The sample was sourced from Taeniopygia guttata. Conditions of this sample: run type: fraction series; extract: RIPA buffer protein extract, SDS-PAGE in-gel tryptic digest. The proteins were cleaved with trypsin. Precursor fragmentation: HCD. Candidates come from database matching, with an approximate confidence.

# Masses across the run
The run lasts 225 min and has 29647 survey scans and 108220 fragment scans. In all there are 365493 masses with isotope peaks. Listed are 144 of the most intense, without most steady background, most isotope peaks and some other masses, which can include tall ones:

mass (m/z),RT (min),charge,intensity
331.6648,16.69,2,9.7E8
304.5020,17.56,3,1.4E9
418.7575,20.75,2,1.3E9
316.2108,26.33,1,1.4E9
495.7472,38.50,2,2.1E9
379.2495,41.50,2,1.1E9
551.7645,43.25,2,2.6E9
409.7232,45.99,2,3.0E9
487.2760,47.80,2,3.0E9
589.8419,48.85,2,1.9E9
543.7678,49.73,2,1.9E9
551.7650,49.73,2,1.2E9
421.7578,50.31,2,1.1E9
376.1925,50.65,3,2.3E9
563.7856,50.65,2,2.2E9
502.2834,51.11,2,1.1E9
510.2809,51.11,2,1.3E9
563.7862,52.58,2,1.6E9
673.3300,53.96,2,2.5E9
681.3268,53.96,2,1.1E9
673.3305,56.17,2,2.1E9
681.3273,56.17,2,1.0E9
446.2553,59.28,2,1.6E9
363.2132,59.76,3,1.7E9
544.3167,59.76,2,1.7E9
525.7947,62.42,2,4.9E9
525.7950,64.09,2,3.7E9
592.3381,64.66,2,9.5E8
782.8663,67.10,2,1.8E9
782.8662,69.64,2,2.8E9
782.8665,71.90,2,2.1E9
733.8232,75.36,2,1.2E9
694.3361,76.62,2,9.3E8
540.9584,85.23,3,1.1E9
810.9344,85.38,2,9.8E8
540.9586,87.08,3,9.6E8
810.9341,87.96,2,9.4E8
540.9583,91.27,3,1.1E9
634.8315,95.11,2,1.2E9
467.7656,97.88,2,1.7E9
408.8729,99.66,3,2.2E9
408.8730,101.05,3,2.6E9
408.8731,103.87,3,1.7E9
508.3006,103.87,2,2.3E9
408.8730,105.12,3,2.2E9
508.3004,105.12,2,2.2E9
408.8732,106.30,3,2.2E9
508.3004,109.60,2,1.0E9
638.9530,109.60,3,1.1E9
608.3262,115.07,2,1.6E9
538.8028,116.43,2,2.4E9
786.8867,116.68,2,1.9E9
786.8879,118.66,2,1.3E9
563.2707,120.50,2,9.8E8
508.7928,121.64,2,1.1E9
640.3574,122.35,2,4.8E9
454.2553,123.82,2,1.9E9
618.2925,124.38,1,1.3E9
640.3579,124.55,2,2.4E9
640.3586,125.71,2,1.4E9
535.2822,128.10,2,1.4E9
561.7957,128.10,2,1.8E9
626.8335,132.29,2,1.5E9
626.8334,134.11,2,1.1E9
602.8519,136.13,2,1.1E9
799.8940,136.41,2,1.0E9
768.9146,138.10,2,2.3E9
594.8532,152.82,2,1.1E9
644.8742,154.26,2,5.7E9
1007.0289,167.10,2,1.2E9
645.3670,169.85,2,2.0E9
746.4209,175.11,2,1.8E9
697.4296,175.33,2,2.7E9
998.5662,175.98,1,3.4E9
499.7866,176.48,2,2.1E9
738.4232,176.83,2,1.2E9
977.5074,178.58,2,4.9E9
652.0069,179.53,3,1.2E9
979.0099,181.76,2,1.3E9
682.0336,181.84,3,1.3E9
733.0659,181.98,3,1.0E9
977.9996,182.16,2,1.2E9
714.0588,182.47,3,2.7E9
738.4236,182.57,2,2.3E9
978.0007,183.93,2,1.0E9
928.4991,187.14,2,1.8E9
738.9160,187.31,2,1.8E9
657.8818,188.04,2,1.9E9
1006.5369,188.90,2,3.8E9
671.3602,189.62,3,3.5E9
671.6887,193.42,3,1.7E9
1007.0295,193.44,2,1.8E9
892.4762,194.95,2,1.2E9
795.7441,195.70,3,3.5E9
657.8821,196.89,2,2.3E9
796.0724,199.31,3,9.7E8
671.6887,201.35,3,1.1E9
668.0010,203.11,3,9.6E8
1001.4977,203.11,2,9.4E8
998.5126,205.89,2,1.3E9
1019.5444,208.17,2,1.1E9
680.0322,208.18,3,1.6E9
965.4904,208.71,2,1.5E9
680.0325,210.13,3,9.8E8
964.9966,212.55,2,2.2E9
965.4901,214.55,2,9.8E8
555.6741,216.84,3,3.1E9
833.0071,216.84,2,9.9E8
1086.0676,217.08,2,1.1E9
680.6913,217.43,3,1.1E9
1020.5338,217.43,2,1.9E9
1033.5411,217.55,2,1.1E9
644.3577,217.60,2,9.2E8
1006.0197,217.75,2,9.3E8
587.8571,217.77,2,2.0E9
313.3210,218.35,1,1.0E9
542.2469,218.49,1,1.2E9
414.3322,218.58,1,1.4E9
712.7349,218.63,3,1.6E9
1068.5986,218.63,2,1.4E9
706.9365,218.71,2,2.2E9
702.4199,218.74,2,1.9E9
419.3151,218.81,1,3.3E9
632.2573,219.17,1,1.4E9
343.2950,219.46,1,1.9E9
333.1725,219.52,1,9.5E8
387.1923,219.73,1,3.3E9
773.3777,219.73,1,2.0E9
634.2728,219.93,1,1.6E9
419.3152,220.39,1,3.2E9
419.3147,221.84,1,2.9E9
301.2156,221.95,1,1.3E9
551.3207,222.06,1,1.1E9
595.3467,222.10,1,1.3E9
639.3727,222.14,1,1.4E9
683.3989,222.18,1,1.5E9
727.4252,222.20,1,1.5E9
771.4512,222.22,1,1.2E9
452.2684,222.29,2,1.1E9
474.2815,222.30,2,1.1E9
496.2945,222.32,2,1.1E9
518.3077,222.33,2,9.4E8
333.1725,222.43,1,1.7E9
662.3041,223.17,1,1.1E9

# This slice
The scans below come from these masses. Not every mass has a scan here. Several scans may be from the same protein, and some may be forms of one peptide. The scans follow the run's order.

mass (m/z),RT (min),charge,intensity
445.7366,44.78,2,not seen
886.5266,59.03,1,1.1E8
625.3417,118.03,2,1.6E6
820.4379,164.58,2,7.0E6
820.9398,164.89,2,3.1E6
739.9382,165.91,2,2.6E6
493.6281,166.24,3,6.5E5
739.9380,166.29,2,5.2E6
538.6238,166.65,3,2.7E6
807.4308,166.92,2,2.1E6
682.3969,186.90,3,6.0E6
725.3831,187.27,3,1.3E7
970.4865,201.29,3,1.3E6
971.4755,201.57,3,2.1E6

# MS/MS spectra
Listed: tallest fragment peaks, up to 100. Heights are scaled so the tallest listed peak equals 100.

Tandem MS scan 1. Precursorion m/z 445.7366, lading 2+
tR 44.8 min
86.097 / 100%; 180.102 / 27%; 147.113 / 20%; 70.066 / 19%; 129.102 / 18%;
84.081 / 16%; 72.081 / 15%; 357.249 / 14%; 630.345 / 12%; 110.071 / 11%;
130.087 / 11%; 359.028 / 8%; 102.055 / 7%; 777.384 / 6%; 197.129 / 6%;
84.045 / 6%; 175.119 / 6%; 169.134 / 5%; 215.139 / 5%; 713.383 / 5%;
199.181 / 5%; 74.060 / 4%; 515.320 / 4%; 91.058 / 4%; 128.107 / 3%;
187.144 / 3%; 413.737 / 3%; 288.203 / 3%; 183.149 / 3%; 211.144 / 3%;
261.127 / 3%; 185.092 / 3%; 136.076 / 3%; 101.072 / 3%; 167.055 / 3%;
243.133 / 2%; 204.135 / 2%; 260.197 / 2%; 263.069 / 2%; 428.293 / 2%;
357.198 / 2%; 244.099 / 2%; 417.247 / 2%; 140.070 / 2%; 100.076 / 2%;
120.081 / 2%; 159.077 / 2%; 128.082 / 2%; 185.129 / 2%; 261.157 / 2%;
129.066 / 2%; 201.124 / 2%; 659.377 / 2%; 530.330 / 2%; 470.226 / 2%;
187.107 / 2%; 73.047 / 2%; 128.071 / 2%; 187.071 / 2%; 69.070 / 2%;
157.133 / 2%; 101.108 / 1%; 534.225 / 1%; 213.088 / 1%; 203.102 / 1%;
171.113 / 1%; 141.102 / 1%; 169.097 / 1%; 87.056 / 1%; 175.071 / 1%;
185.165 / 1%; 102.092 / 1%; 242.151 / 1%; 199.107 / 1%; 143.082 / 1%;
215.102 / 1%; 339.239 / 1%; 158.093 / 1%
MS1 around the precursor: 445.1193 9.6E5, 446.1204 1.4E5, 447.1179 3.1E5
Ion assignments: y1 +K 147.113 | y2 +L 260.197 | y3 +P 357.249 | y4 +A 428.293 | y5 +S 515.320 | y6 +D 630.345 | y7 +M[Oxidation] 777.384 | b2 +LM[Oxidation] 261.127 | b5 +DSA 534.225 | y1-H2O 129.102 | y1-NH3 130.087 | y3-H2O 339.239 | y7-CH4SO 713.383 | b2-CH4SO 197.129 | b5-CH4SO 470.226 | parent-CH4SO 2+ 413.737 | internal-AP-CO 141.102 | internal-SA 159.077 | internal-AP 169.097 | internal-PL-CO 183.149 | internal-PL 211.144 | internal-M[Oxidation]D 263.069 | immonium P 70.066 | immonium K-NH3 84.081 | immonium L/I 86.097 | immonium K 101.108
Top hit: LM[Oxidation]DSAPLK, probability 99%
Source protein: CXXC motif containing zinc binding protein (CZIB, B5G1B4)

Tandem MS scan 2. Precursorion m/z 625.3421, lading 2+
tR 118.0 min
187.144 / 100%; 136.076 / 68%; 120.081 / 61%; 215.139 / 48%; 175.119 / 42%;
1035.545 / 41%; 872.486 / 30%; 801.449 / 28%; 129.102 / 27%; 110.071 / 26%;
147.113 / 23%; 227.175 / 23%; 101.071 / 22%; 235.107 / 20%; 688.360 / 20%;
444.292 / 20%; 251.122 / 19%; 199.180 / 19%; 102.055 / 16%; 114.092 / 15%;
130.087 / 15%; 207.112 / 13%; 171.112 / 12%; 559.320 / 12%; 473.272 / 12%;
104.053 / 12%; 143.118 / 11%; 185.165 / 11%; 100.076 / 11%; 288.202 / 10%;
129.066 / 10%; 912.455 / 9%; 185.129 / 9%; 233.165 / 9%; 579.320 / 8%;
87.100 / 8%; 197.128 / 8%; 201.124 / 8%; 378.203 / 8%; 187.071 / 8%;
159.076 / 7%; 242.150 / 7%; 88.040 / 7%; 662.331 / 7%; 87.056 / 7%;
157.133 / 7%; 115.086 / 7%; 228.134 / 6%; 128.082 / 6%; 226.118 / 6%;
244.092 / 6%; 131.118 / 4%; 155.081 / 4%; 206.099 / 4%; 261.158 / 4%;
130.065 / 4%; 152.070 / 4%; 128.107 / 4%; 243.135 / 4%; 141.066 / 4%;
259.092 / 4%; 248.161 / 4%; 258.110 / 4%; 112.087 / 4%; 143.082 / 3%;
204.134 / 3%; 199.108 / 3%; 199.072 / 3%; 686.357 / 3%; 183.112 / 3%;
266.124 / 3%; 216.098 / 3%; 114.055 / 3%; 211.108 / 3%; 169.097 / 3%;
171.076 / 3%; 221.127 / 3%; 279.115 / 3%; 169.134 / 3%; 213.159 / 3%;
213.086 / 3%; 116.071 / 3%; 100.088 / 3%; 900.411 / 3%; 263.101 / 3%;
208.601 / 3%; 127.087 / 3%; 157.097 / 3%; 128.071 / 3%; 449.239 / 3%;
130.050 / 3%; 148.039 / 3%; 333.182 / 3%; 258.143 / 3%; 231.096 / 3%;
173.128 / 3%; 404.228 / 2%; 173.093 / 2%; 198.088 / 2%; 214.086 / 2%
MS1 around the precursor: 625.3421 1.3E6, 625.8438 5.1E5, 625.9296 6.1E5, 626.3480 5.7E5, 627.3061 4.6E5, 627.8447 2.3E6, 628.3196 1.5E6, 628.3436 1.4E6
Ion assignments: y1 +R 175.119 | y4 +GIV 444.292 | y5 +D 559.320 | y6 +E 688.360 | y7 +L 801.449 | y8 +A 872.486 | y9 +Y 1035.545 | b2 +TL 215.139 | b3 +Y 378.203 | b4 +A 449.239 | b2-H2O 197.128 | a2 187.144 | immonium D 88.040 | immonium E 102.055 | immonium R-NH3 112.087 | immonium Y 136.076
Top hit: TLYALEDGIVR, probability 99%
Source protein: Large ribosomal subunit protein bL27m (MRPL27, H0ZF26)

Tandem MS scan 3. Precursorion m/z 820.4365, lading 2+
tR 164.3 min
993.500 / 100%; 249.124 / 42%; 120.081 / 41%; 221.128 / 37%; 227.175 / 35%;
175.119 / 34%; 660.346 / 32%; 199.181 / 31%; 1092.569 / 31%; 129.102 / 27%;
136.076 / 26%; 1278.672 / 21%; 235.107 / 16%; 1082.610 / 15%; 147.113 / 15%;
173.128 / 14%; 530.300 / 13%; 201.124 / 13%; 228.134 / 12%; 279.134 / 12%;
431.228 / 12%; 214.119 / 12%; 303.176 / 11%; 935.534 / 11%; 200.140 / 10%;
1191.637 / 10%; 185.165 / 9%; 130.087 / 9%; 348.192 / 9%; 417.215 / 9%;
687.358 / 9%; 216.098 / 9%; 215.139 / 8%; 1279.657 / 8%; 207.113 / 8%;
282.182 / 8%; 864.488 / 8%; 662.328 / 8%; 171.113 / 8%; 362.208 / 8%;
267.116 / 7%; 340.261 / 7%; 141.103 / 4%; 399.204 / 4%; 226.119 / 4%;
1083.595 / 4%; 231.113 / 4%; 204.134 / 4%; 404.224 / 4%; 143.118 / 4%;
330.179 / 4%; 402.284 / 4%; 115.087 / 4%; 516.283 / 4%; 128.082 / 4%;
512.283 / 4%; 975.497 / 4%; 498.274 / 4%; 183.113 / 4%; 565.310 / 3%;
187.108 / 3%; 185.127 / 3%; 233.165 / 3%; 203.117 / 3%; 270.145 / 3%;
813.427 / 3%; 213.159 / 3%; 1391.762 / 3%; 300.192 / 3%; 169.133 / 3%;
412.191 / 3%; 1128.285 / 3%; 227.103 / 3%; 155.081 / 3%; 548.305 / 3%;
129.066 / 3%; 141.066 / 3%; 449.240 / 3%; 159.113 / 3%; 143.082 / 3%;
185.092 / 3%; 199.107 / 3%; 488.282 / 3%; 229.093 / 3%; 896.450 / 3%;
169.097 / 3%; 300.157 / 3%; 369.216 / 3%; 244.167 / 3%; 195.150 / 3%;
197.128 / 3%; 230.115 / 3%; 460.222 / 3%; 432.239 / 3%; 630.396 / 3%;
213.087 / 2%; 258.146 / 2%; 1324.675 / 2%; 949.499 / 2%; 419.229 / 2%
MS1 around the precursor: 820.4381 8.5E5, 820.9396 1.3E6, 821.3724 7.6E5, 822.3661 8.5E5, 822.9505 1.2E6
Ion assignments: y1 +R 175.119 | y5 565.310 | y8 +TTE 896.450 | y9 +P 993.500 | y10 +V 1092.569 | y11 +V 1191.637 | y12 +S 1278.672 | y13 +I 1391.762 | b2 +TF 249.124 | b3 +I 362.208 | b4 +S 449.240 | b5 +V 548.305 | y9-H2O 975.497 | b2-H2O 231.113 | b4-H2O 431.228 | b5-H2O 530.300 | a2 221.128 | internal-ISV-H2O 282.182 | internal-PTT 300.157 | internal-ISV 300.192 | internal-FIS-H2O 330.179 | internal-FIS 348.192 | immonium F 120.081
Top hit: TFISVVPTTEVGSFR, probability 99%
Source protein: Large ribosomal subunit protein bL27m (MRPL27, H0ZF26)

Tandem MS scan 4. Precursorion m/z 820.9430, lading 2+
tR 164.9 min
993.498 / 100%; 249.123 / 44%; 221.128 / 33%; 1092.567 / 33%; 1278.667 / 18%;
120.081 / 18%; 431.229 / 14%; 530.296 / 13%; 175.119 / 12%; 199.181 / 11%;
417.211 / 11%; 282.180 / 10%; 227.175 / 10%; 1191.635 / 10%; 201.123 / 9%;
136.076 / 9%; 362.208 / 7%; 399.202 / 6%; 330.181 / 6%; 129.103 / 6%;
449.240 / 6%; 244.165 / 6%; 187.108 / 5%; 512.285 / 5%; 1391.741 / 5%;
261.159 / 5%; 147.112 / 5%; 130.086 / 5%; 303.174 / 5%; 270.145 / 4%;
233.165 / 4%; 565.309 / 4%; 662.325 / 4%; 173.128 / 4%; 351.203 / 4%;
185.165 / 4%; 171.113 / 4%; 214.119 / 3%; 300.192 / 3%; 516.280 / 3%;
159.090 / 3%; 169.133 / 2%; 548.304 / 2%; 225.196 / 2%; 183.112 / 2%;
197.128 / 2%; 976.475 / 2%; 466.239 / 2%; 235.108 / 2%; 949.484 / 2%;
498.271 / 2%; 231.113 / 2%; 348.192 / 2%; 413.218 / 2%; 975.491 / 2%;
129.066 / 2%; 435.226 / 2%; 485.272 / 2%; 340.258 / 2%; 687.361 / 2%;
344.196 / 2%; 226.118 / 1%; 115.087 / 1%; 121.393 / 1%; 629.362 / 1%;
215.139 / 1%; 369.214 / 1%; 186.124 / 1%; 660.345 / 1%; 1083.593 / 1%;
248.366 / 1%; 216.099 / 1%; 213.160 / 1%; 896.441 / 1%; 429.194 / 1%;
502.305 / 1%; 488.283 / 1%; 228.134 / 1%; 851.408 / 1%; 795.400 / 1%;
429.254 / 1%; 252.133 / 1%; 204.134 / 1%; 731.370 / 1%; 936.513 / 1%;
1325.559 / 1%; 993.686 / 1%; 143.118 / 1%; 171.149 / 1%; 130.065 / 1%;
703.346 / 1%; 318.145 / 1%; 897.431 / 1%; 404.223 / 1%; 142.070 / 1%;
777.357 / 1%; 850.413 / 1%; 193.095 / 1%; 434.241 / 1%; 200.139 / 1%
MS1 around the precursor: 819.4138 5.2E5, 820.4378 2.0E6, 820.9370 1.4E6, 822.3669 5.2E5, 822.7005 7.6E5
Ion assignments: y1 +R 175.119 | y4 +GSF 466.239 | y5 +V 565.309 | y7 +TE 795.400 | y8 +T 896.441 | y9 +P 993.498 | y10 +V 1092.567 | y11 +V 1191.635 | y12 +S 1278.667 | y13 +I 1391.741 | b2 +TF 249.123 | b3 +I 362.208 | b4 +S 449.240 | b5 +V 548.304 | y9-H2O 975.491 | y9-NH3 976.475 | b2-H2O 231.113 | b3-H2O 344.196 | b4-H2O 431.229 | b5-H2O 530.296 | b6-H2O 629.362 | a2 221.128 | internal-VP-CO 169.133 | internal-IS-CO 173.128 | internal-IS-H2O 183.112 | internal-SV 187.108 | internal-VP 197.128 | internal-IS 201.123 | internal-FI-CO 233.165 | internal-SF 235.108 | internal-FI 261.159 | internal-ISV-H2O 282.180 | internal-ISV 300.192 | internal-FIS-H2O 330.181 | internal-FIS 348.192 | immonium F 120.081
Top hit: TFISVVPTTEVGSFR selected as M+1, probability 99%
Source protein: Large ribosomal subunit protein bL27m (MRPL27, H0ZF26)

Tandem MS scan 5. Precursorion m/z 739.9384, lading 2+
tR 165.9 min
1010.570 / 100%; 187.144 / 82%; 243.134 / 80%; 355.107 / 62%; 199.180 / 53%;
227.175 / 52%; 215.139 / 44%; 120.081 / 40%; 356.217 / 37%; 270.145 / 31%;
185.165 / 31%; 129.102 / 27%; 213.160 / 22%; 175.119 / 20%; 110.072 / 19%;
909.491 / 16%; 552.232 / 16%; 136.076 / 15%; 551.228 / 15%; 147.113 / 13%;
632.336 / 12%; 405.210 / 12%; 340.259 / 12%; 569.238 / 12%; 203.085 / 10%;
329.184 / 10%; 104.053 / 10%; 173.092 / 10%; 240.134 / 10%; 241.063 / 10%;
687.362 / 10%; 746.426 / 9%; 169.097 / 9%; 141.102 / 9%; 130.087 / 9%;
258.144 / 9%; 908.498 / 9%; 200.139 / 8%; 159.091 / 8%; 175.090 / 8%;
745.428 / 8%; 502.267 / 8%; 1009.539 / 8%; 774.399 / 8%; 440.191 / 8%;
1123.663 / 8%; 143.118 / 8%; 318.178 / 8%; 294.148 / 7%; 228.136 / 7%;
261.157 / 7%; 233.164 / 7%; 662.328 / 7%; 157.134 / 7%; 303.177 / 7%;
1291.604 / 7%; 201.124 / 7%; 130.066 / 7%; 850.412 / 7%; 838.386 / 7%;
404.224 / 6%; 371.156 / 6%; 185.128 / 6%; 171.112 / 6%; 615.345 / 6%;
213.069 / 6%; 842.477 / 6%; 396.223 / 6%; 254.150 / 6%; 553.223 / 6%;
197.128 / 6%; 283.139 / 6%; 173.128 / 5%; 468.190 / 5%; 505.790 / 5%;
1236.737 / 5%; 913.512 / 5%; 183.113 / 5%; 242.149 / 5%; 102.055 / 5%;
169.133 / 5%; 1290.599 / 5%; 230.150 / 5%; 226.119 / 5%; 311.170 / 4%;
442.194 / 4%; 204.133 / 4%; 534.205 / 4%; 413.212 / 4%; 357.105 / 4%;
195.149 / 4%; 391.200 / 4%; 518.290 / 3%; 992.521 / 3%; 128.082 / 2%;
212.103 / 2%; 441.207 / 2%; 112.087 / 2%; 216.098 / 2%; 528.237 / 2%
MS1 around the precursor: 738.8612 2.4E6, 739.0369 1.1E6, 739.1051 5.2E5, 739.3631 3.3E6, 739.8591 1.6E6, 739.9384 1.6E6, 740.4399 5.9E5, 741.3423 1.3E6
Ion assignments: y1 +R 175.119 | y2 +Q 303.177 | y4 +QA 502.267 | y7 +NLI 842.477 | y8 +A 913.512 | y9 +P 1010.570 | y9 2+ 505.790 | y10 +L 1123.663 | y11 +I 1236.737 | b2 +LE 243.134 | b3 +I 356.217 | a2 215.139 | internal-PAN 283.139 | internal-LPAN 396.223 | immonium E 102.055 | immonium R-NH3 112.087
Top hit: LEILPANLIQAQR, probability 99%
Source protein: 6-phosphogluconate dehydrogenase, decarboxylating (PGD, A0A674GZQ8)

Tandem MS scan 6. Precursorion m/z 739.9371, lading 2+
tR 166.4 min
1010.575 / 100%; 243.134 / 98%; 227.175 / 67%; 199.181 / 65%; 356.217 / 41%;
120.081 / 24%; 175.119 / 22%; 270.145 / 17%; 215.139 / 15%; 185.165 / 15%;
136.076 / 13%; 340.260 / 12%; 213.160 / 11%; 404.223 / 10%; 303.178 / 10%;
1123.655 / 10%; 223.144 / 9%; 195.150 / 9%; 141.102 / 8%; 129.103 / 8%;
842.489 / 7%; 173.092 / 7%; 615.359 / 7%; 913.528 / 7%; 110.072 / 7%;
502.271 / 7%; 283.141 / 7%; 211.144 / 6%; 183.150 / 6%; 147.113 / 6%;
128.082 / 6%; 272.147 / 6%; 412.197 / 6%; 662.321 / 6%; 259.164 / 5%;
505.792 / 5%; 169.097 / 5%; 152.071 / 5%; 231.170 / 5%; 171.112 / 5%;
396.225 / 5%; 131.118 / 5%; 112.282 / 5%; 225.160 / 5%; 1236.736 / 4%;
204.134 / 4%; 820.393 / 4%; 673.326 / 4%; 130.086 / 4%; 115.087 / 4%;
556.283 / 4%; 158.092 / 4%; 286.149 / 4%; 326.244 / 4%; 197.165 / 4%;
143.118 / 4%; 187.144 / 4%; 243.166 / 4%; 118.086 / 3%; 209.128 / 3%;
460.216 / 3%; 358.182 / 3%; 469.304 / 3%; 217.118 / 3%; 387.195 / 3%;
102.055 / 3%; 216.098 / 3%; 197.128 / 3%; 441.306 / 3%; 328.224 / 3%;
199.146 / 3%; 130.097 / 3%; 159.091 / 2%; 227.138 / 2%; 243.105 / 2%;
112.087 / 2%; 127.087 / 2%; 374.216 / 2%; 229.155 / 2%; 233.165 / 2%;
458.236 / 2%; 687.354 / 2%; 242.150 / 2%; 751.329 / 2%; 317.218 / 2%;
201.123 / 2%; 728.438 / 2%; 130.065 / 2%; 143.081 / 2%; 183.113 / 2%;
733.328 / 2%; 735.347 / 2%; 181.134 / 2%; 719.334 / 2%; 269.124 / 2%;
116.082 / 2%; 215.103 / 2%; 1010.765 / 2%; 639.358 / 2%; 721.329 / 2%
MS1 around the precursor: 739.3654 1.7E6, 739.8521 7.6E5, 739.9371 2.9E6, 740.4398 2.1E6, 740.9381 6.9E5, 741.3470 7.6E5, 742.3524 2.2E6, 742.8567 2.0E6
Same precursor as scan 5. The peaks in common include that scan's y2, y4, y7, y8, y9, y9 2+, y10 and y11.
Ion assignments: y1 +R 175.119 | y2 +Q 303.178 | y3 +A 374.216 | y4 +Q 502.271 | y5 +I 615.359 | y6 +L 728.438 | y7 +N 842.489 | y8 +A 913.528 | y9 +P 1010.575 | y9 2+ 505.792 | y10 +L 1123.655 | y11 +I 1236.736 | b2 +LE 243.134 | b3 +I 356.217 | b4 +L 469.304 | y1-NH3 158.092 | y2-NH3 286.149 | a2 215.139 | a3 328.224 | a4 441.306 | internal-PA-CO 141.102 | internal-PA 169.097 | internal-LP-CO 183.150 | internal-IL-CO 199.181 | internal-LP 211.144 | internal-IL 227.175 | internal-IQ 242.150 | internal-PAN 283.141 | internal-LPAN 396.225 | immonium E 102.055 | immonium R-NH3 112.087
Top hit: LEILPANLIQAQR, probability 99%
Source protein: 6-phosphogluconate dehydrogenase, decarboxylating (PGD, A0A674GZQ8)

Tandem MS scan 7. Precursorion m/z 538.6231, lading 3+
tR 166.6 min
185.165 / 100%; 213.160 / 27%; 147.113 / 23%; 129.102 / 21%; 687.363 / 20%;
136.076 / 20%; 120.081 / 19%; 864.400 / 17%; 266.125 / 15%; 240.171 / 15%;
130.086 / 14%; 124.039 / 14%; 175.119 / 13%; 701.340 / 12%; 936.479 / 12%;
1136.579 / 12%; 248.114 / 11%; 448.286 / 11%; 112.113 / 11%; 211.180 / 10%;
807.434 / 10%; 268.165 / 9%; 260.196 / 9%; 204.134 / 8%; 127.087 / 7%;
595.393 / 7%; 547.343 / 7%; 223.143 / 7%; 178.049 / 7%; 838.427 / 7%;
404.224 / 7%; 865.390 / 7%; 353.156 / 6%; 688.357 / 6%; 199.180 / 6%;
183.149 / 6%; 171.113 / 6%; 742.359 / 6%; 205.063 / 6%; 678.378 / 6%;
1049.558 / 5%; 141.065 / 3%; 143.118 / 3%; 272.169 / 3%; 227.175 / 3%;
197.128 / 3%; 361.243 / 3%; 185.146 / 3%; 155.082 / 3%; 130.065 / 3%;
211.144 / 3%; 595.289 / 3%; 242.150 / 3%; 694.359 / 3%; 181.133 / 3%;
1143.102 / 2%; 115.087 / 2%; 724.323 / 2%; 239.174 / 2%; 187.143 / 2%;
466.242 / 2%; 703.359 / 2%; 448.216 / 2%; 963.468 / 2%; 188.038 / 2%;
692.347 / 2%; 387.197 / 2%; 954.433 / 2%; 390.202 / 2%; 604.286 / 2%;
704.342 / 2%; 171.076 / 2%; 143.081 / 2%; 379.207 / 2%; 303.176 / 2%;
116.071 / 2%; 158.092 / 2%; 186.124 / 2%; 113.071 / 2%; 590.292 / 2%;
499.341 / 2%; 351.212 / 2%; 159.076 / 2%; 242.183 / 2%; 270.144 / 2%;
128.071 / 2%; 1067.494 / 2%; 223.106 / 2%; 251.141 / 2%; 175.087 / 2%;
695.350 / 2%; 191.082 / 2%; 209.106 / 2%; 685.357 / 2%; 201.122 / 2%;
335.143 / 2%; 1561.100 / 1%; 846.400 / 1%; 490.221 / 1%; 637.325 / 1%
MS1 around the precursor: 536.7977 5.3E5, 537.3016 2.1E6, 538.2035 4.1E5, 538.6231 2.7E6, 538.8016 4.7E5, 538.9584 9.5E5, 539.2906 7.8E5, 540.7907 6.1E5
Ion assignments: y1 +K 147.113 | y2 +L 260.196 | y3 +T 361.243 | y5 +VS 547.343 | y6 +M 678.378 | y9 +LEE 1049.558 | y10 +S 1136.579 | y11 2+ +H 637.325 | b2 +VI 213.160 | b8 807.434 | b8 2+ 404.224 | b9 +E 936.479 | y1-H2O 129.102 | y1-NH3 130.086 | y13-H2O 2+ 692.347 | a2 185.165 | a3 242.183 | internal-IGA 242.150 | internal-GAH 266.125 | internal-GAHS 353.156 | internal-IGAH 379.207
Top hit: VIGAHSLEEMVSTLK, probability 99%
Source protein: 6-phosphogluconate dehydrogenase, decarboxylating (PGD, A0A674GZQ8)

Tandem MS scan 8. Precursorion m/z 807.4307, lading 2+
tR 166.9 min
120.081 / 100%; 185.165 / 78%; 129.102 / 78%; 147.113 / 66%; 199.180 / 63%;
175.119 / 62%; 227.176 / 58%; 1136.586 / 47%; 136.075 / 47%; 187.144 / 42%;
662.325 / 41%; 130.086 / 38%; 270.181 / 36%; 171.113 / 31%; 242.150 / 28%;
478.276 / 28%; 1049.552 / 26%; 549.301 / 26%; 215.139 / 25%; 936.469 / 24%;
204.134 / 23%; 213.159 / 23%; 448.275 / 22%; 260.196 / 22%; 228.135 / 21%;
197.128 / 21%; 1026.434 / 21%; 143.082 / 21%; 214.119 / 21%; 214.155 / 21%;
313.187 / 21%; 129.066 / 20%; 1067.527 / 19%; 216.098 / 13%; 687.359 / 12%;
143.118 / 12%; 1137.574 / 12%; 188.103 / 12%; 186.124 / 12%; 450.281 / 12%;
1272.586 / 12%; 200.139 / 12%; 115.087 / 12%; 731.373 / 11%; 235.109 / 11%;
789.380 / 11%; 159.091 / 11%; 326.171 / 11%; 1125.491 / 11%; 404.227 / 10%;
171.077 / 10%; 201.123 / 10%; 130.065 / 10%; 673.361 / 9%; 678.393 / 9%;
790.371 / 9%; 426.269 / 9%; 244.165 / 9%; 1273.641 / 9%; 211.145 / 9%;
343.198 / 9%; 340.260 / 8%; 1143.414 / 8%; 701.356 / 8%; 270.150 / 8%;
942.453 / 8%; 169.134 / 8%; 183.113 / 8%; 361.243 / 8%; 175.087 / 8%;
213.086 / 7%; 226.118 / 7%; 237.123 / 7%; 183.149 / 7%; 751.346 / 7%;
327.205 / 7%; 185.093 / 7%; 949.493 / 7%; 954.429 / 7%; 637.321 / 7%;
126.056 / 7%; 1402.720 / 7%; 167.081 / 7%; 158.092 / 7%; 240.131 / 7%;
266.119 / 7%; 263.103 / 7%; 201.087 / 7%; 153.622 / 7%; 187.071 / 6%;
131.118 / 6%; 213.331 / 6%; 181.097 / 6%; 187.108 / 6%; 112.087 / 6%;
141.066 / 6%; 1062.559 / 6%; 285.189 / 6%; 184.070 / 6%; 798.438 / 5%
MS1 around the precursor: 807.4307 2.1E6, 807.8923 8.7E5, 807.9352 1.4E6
Same neutral mass as scan 7, in a different charge state and at about the same time. Recurring here: scan 7's b2, b9, y1, y2, y3, y9, y10 and y11 2+.
Ion assignments: y1 +K 147.113 | y2 +L 260.196 | y3 +T 361.243 | y4 +S 448.275 | y9 1049.552 | y10 +S 1136.586 | y11 +H 1273.641 | y11 2+ 637.321 | y13 2+ +GA 701.356 | b2 +VI 213.159 | b3 +G 270.181 | b5 +AH 478.276 | b7 +SL 678.393 | b9 +EE 936.469 | b10 +M 1067.527 | y1-H2O 129.102 | y1-NH3 130.086 | a2 185.165 | a5 450.281 | internal-IGA 242.150
Top hit: VIGAHSLEEMVSTLK, probability 99%
Source protein: 6-phosphogluconate dehydrogenase, decarboxylating (PGD, A0A674GZQ8)

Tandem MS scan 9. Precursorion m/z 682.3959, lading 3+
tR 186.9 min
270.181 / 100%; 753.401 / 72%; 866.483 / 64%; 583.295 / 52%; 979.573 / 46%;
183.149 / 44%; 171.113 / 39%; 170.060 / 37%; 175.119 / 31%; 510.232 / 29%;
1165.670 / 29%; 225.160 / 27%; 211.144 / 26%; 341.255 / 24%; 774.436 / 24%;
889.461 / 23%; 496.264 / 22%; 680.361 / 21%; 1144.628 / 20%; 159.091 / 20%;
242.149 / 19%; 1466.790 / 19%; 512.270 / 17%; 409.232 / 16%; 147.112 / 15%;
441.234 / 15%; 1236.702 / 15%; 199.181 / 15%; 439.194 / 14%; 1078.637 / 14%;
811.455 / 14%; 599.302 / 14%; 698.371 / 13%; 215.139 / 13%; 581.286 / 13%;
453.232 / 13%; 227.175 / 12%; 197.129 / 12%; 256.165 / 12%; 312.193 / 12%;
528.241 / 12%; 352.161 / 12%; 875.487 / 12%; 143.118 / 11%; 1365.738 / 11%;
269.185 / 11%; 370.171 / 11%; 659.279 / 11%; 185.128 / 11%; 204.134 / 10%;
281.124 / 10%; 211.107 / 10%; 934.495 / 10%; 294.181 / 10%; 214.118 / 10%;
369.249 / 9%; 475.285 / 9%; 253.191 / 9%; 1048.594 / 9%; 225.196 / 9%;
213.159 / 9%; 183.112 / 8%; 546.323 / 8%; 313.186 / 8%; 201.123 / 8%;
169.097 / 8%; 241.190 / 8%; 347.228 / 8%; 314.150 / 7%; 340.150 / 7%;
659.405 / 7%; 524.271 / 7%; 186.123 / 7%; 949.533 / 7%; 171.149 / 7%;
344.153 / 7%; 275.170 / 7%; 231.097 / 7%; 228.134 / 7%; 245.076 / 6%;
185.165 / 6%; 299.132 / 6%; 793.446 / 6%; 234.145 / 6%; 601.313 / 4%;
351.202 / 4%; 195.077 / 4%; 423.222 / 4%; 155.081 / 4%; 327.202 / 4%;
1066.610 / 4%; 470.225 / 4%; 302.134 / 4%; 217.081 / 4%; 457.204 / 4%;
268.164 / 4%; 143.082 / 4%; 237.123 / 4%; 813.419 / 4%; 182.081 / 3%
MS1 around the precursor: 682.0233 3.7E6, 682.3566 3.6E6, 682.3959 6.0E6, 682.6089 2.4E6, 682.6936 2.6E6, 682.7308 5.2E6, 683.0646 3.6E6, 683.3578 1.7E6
Ion assignments: y1 +R 175.119 | y3 +PH 409.232 | y4 +S 496.264 | y5 +S 583.295 | y7 +AV 753.401 | y8 +I 866.483 | y9 +I 979.573 | y10 +V 1078.637 | y11 +S 1165.670 | y12 +A 1236.702 | y13 +E 1365.738 | y14 +T 1466.790 | b2 +LG 171.113 | b3 +V 270.181 | b4 +V 369.249 | b11 1066.610 | b10-H2O 949.533 | b11-H2O 1048.594 | a2 143.118 | a4 341.255 | internal-GVV 256.165 | internal-PIT-H2O 294.181 | internal-TEA 302.134 | internal-PIT 312.193 | internal-PITE 441.234 | internal-PITEA 512.270 | internal-PITEAS 599.302
Top hit: LGVVPITEASVIIAVSSPHR, probability 99%
Source protein: Molybdopterin synthase catalytic subunit (MOCS2, B5FXU9)

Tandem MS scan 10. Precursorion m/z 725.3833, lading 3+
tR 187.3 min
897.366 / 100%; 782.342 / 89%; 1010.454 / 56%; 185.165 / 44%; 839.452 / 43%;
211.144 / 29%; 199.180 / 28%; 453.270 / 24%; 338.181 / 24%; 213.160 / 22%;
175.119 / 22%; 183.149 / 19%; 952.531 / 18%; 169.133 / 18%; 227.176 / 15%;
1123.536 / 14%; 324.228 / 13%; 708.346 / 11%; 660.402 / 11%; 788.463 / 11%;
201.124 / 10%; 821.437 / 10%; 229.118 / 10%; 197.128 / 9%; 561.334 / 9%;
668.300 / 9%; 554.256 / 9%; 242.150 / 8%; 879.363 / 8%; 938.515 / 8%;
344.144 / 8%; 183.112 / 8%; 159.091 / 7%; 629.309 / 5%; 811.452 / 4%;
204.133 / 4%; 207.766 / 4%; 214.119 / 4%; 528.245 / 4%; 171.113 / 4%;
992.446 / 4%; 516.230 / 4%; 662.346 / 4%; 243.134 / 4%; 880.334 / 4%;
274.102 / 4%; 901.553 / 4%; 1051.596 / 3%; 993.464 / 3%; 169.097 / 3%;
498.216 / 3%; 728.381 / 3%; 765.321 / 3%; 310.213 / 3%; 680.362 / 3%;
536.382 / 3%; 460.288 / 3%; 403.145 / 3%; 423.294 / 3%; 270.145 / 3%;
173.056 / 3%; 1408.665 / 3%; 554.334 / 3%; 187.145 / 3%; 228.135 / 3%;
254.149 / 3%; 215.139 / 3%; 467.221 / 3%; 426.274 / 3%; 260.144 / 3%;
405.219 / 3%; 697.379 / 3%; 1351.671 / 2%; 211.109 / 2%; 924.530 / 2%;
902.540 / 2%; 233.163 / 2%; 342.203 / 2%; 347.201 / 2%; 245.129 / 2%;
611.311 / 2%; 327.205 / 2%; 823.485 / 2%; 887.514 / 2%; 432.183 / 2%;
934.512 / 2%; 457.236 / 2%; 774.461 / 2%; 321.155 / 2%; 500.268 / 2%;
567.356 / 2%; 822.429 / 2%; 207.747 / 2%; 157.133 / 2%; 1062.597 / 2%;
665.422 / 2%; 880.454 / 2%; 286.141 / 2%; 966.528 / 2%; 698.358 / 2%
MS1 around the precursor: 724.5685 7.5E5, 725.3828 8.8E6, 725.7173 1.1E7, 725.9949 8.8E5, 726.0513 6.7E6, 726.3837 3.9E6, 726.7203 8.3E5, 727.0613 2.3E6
Ion assignments: y1 +R 175.119 | y2 +Y 338.181 | y3 +E 467.221 | y4 +S 554.256 | y5 +N 668.300 | y7 +GG 782.342 | y8 +D 897.366 | y9 +I 1010.454 | y10 +I 1123.536 | y13 +GDI 1408.665 | b2 +LV 213.160 | b3 +P 310.213 | b4 +L 423.294 | b5 +L 536.382 | b6 +E 665.422 | b8 +TG 823.485 | b9 +D 938.515 | b10 +I 1051.596 | y2-NH3 321.155 | y7-NH3 765.321 | y8-H2O 879.363 | y8-NH3 880.334 | y9-H2O 992.446 | a2 185.165 | internal-VP-CO 169.133 | internal-GD 173.056 | internal-PL-CO 183.149 | internal-VP 197.128 | internal-LL-CO 199.180 | internal-DI-CO 201.124 | internal-PL 211.144 | internal-LE-CO 215.139 | internal-LL 227.176 | internal-DI 229.118 | internal-LE 243.134 | internal-TGD 274.102 | internal-GDI 286.141 | internal-PLL 324.228 | internal-DII 342.203 | internal-ETGD 403.145 | internal-PLLE 453.270
Top hit: LVPLLETGDIIIDGGNSEYR, probability 99%
Source protein: 6-phosphogluconate dehydrogenase, decarboxylating (PGD, A0A674GZQ8)

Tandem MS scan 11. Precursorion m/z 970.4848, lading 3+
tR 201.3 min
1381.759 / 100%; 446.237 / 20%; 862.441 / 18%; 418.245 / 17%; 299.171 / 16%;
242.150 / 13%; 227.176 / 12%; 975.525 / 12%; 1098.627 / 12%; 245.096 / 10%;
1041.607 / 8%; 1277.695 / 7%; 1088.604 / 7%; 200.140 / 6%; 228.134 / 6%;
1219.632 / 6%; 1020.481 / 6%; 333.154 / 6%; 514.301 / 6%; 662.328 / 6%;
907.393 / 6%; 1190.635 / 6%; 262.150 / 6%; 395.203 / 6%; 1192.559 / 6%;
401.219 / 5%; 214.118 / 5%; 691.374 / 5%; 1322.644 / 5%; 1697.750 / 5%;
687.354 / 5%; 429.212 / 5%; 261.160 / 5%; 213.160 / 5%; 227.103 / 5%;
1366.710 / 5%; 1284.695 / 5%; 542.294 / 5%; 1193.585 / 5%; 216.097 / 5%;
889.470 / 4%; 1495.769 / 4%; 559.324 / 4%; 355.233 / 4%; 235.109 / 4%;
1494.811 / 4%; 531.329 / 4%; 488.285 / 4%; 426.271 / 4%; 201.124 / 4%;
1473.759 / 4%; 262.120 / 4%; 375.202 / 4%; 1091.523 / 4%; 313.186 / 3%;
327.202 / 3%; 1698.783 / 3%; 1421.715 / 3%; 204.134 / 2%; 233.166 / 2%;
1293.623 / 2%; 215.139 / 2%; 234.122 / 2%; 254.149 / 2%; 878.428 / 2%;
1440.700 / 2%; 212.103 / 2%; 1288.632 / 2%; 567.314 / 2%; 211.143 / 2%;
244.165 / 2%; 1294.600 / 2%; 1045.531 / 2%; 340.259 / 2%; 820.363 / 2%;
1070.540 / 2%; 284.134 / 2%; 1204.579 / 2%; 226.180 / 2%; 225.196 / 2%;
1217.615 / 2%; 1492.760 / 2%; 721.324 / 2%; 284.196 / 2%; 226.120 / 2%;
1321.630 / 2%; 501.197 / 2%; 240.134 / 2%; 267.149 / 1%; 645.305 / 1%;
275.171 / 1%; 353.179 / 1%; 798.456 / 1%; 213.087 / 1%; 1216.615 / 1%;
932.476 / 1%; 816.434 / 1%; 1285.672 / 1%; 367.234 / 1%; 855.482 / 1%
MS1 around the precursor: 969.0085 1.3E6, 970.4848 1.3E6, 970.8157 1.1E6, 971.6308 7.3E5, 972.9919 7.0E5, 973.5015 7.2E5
Ion assignments: y3 +GYR 395.203 | y6 +FYD 820.363 | y7 +S 907.393 | y8 +L 1020.481 | y9 +A 1091.523 | y10 +T 1192.559 | y11 +T 1293.623 | y12 +F 1440.700 | y14 +PC[Carbamidomethyl] 1697.750 | b2 +VI 213.160 | b8 798.456 | b9 +G 855.482
Top hit: VISTGVQIGIPM[Oxidation]PC[Carbamidomethyl]FTTALSFYDGYR, probability 90%
Source protein: 6-phosphogluconate dehydrogenase, decarboxylating (PGD, A0A674GZQ8)

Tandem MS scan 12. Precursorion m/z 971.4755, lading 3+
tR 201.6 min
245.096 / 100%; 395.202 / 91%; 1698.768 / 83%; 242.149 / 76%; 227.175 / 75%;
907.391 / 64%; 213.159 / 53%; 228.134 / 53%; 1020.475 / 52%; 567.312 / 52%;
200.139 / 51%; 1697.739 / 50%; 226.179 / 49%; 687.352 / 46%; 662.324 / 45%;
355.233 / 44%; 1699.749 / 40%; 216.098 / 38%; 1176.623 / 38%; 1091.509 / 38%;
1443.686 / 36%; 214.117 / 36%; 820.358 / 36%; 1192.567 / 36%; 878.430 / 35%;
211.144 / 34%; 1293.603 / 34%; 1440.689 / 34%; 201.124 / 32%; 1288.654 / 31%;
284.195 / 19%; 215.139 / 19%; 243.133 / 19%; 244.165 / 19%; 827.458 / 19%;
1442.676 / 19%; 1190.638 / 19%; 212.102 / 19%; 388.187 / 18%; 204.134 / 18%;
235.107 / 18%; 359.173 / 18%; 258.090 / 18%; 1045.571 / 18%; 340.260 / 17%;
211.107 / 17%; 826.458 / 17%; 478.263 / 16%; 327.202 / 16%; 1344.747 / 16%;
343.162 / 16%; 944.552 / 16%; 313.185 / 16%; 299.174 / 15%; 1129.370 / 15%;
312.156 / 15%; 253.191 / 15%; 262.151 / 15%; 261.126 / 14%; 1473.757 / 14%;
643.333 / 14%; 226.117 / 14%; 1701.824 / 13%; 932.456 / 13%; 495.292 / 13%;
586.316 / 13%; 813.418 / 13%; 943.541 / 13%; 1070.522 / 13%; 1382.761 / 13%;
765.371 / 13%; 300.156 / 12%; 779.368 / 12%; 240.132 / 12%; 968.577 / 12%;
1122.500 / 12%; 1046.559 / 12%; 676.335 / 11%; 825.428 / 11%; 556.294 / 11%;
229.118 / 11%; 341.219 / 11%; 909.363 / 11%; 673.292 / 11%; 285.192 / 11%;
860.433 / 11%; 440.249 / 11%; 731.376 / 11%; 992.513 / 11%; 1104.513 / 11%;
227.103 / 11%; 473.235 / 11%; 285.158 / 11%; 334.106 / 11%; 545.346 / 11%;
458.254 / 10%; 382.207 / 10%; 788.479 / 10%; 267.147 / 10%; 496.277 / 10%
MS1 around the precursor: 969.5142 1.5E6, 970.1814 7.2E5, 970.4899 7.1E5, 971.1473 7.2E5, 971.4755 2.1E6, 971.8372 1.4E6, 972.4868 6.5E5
Ion assignments: y3 +GYR 395.202 | y5 +YD 673.292 | y6 +F 820.358 | y7 +S 907.391 | y8 +L 1020.475 | y9 +A 1091.509 | y10 +T 1192.567 | y11 +T 1293.603 | y12 +F 1440.689 | y14 +PC[Carbamidomethyl] 1697.739 | b2 +VI 213.159 | b5 +STG 458.254 | b10 968.577 | y19-NH3 2+ 1104.513 | b5-H2O 440.249 | internal-IGI 284.195 | internal-VQI 341.219
Top hit: VISTGVQIGIPM[Oxidation]PC[Carbamidomethyl]FTTALSFYDGYR selected as M+3, probability 90%; alternatively VISTGVQ[Deamidated]IGIPM[Oxidation]PC[Carbamidomethyl]FTTALSFYDGYR selected as M+2, probability 5%
The extra dalton could be deamidation or an isotope peak.
Source protein: 6-phosphogluconate dehydrogenase, decarboxylating (PGD, A0A674GZQ8)

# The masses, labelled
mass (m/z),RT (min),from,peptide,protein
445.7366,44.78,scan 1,LM[Oxidation]DSAPLK,CZIB
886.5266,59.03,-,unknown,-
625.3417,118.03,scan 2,TLYALEDGIVR,MRPL27
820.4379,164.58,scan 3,TFISVVPTTEVGSFR,MRPL27
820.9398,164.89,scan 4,TFISVVPTTEVGSFR selected as M+1,MRPL27
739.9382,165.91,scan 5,LEILPANLIQAQR,PGD
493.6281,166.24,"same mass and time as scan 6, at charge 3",LEILPANLIQAQR,PGD
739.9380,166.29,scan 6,LEILPANLIQAQR,PGD
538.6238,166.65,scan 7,VIGAHSLEEMVSTLK,PGD
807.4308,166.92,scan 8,VIGAHSLEEMVSTLK,PGD
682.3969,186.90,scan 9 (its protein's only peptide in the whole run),LGVVPITEASVIIAVSSPHR,MOCS2 (rests on one peptide)
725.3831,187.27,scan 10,LVPLLETGDIIIDGGNSEYR,PGD
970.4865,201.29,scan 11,VISTGVQIGIPM[Oxidation]PC[Carbamidomethyl]FTTALSFYDGYR,PGD
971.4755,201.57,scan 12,VISTGVQIGIPM[Oxidation]PC[Carbamidomethyl]FTTALSFYDGYR selected as M+3,PGD

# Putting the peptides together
- Scans 2, 3 and 4: 2 peptides of Large ribosomal subunit protein bL27m (MRPL27, H0ZF26). These scans cover residues 79-89 and 120-134 of its 139 residues.
- Scans 5, 6, 7, 8, 10, 11 and 12: 4 peptides of 6-phosphogluconate dehydrogenase, decarboxylating (PGD, A0A674GZQ8). These scans cover residues 78-92, 114-133 and 435-473 of its 509 residues.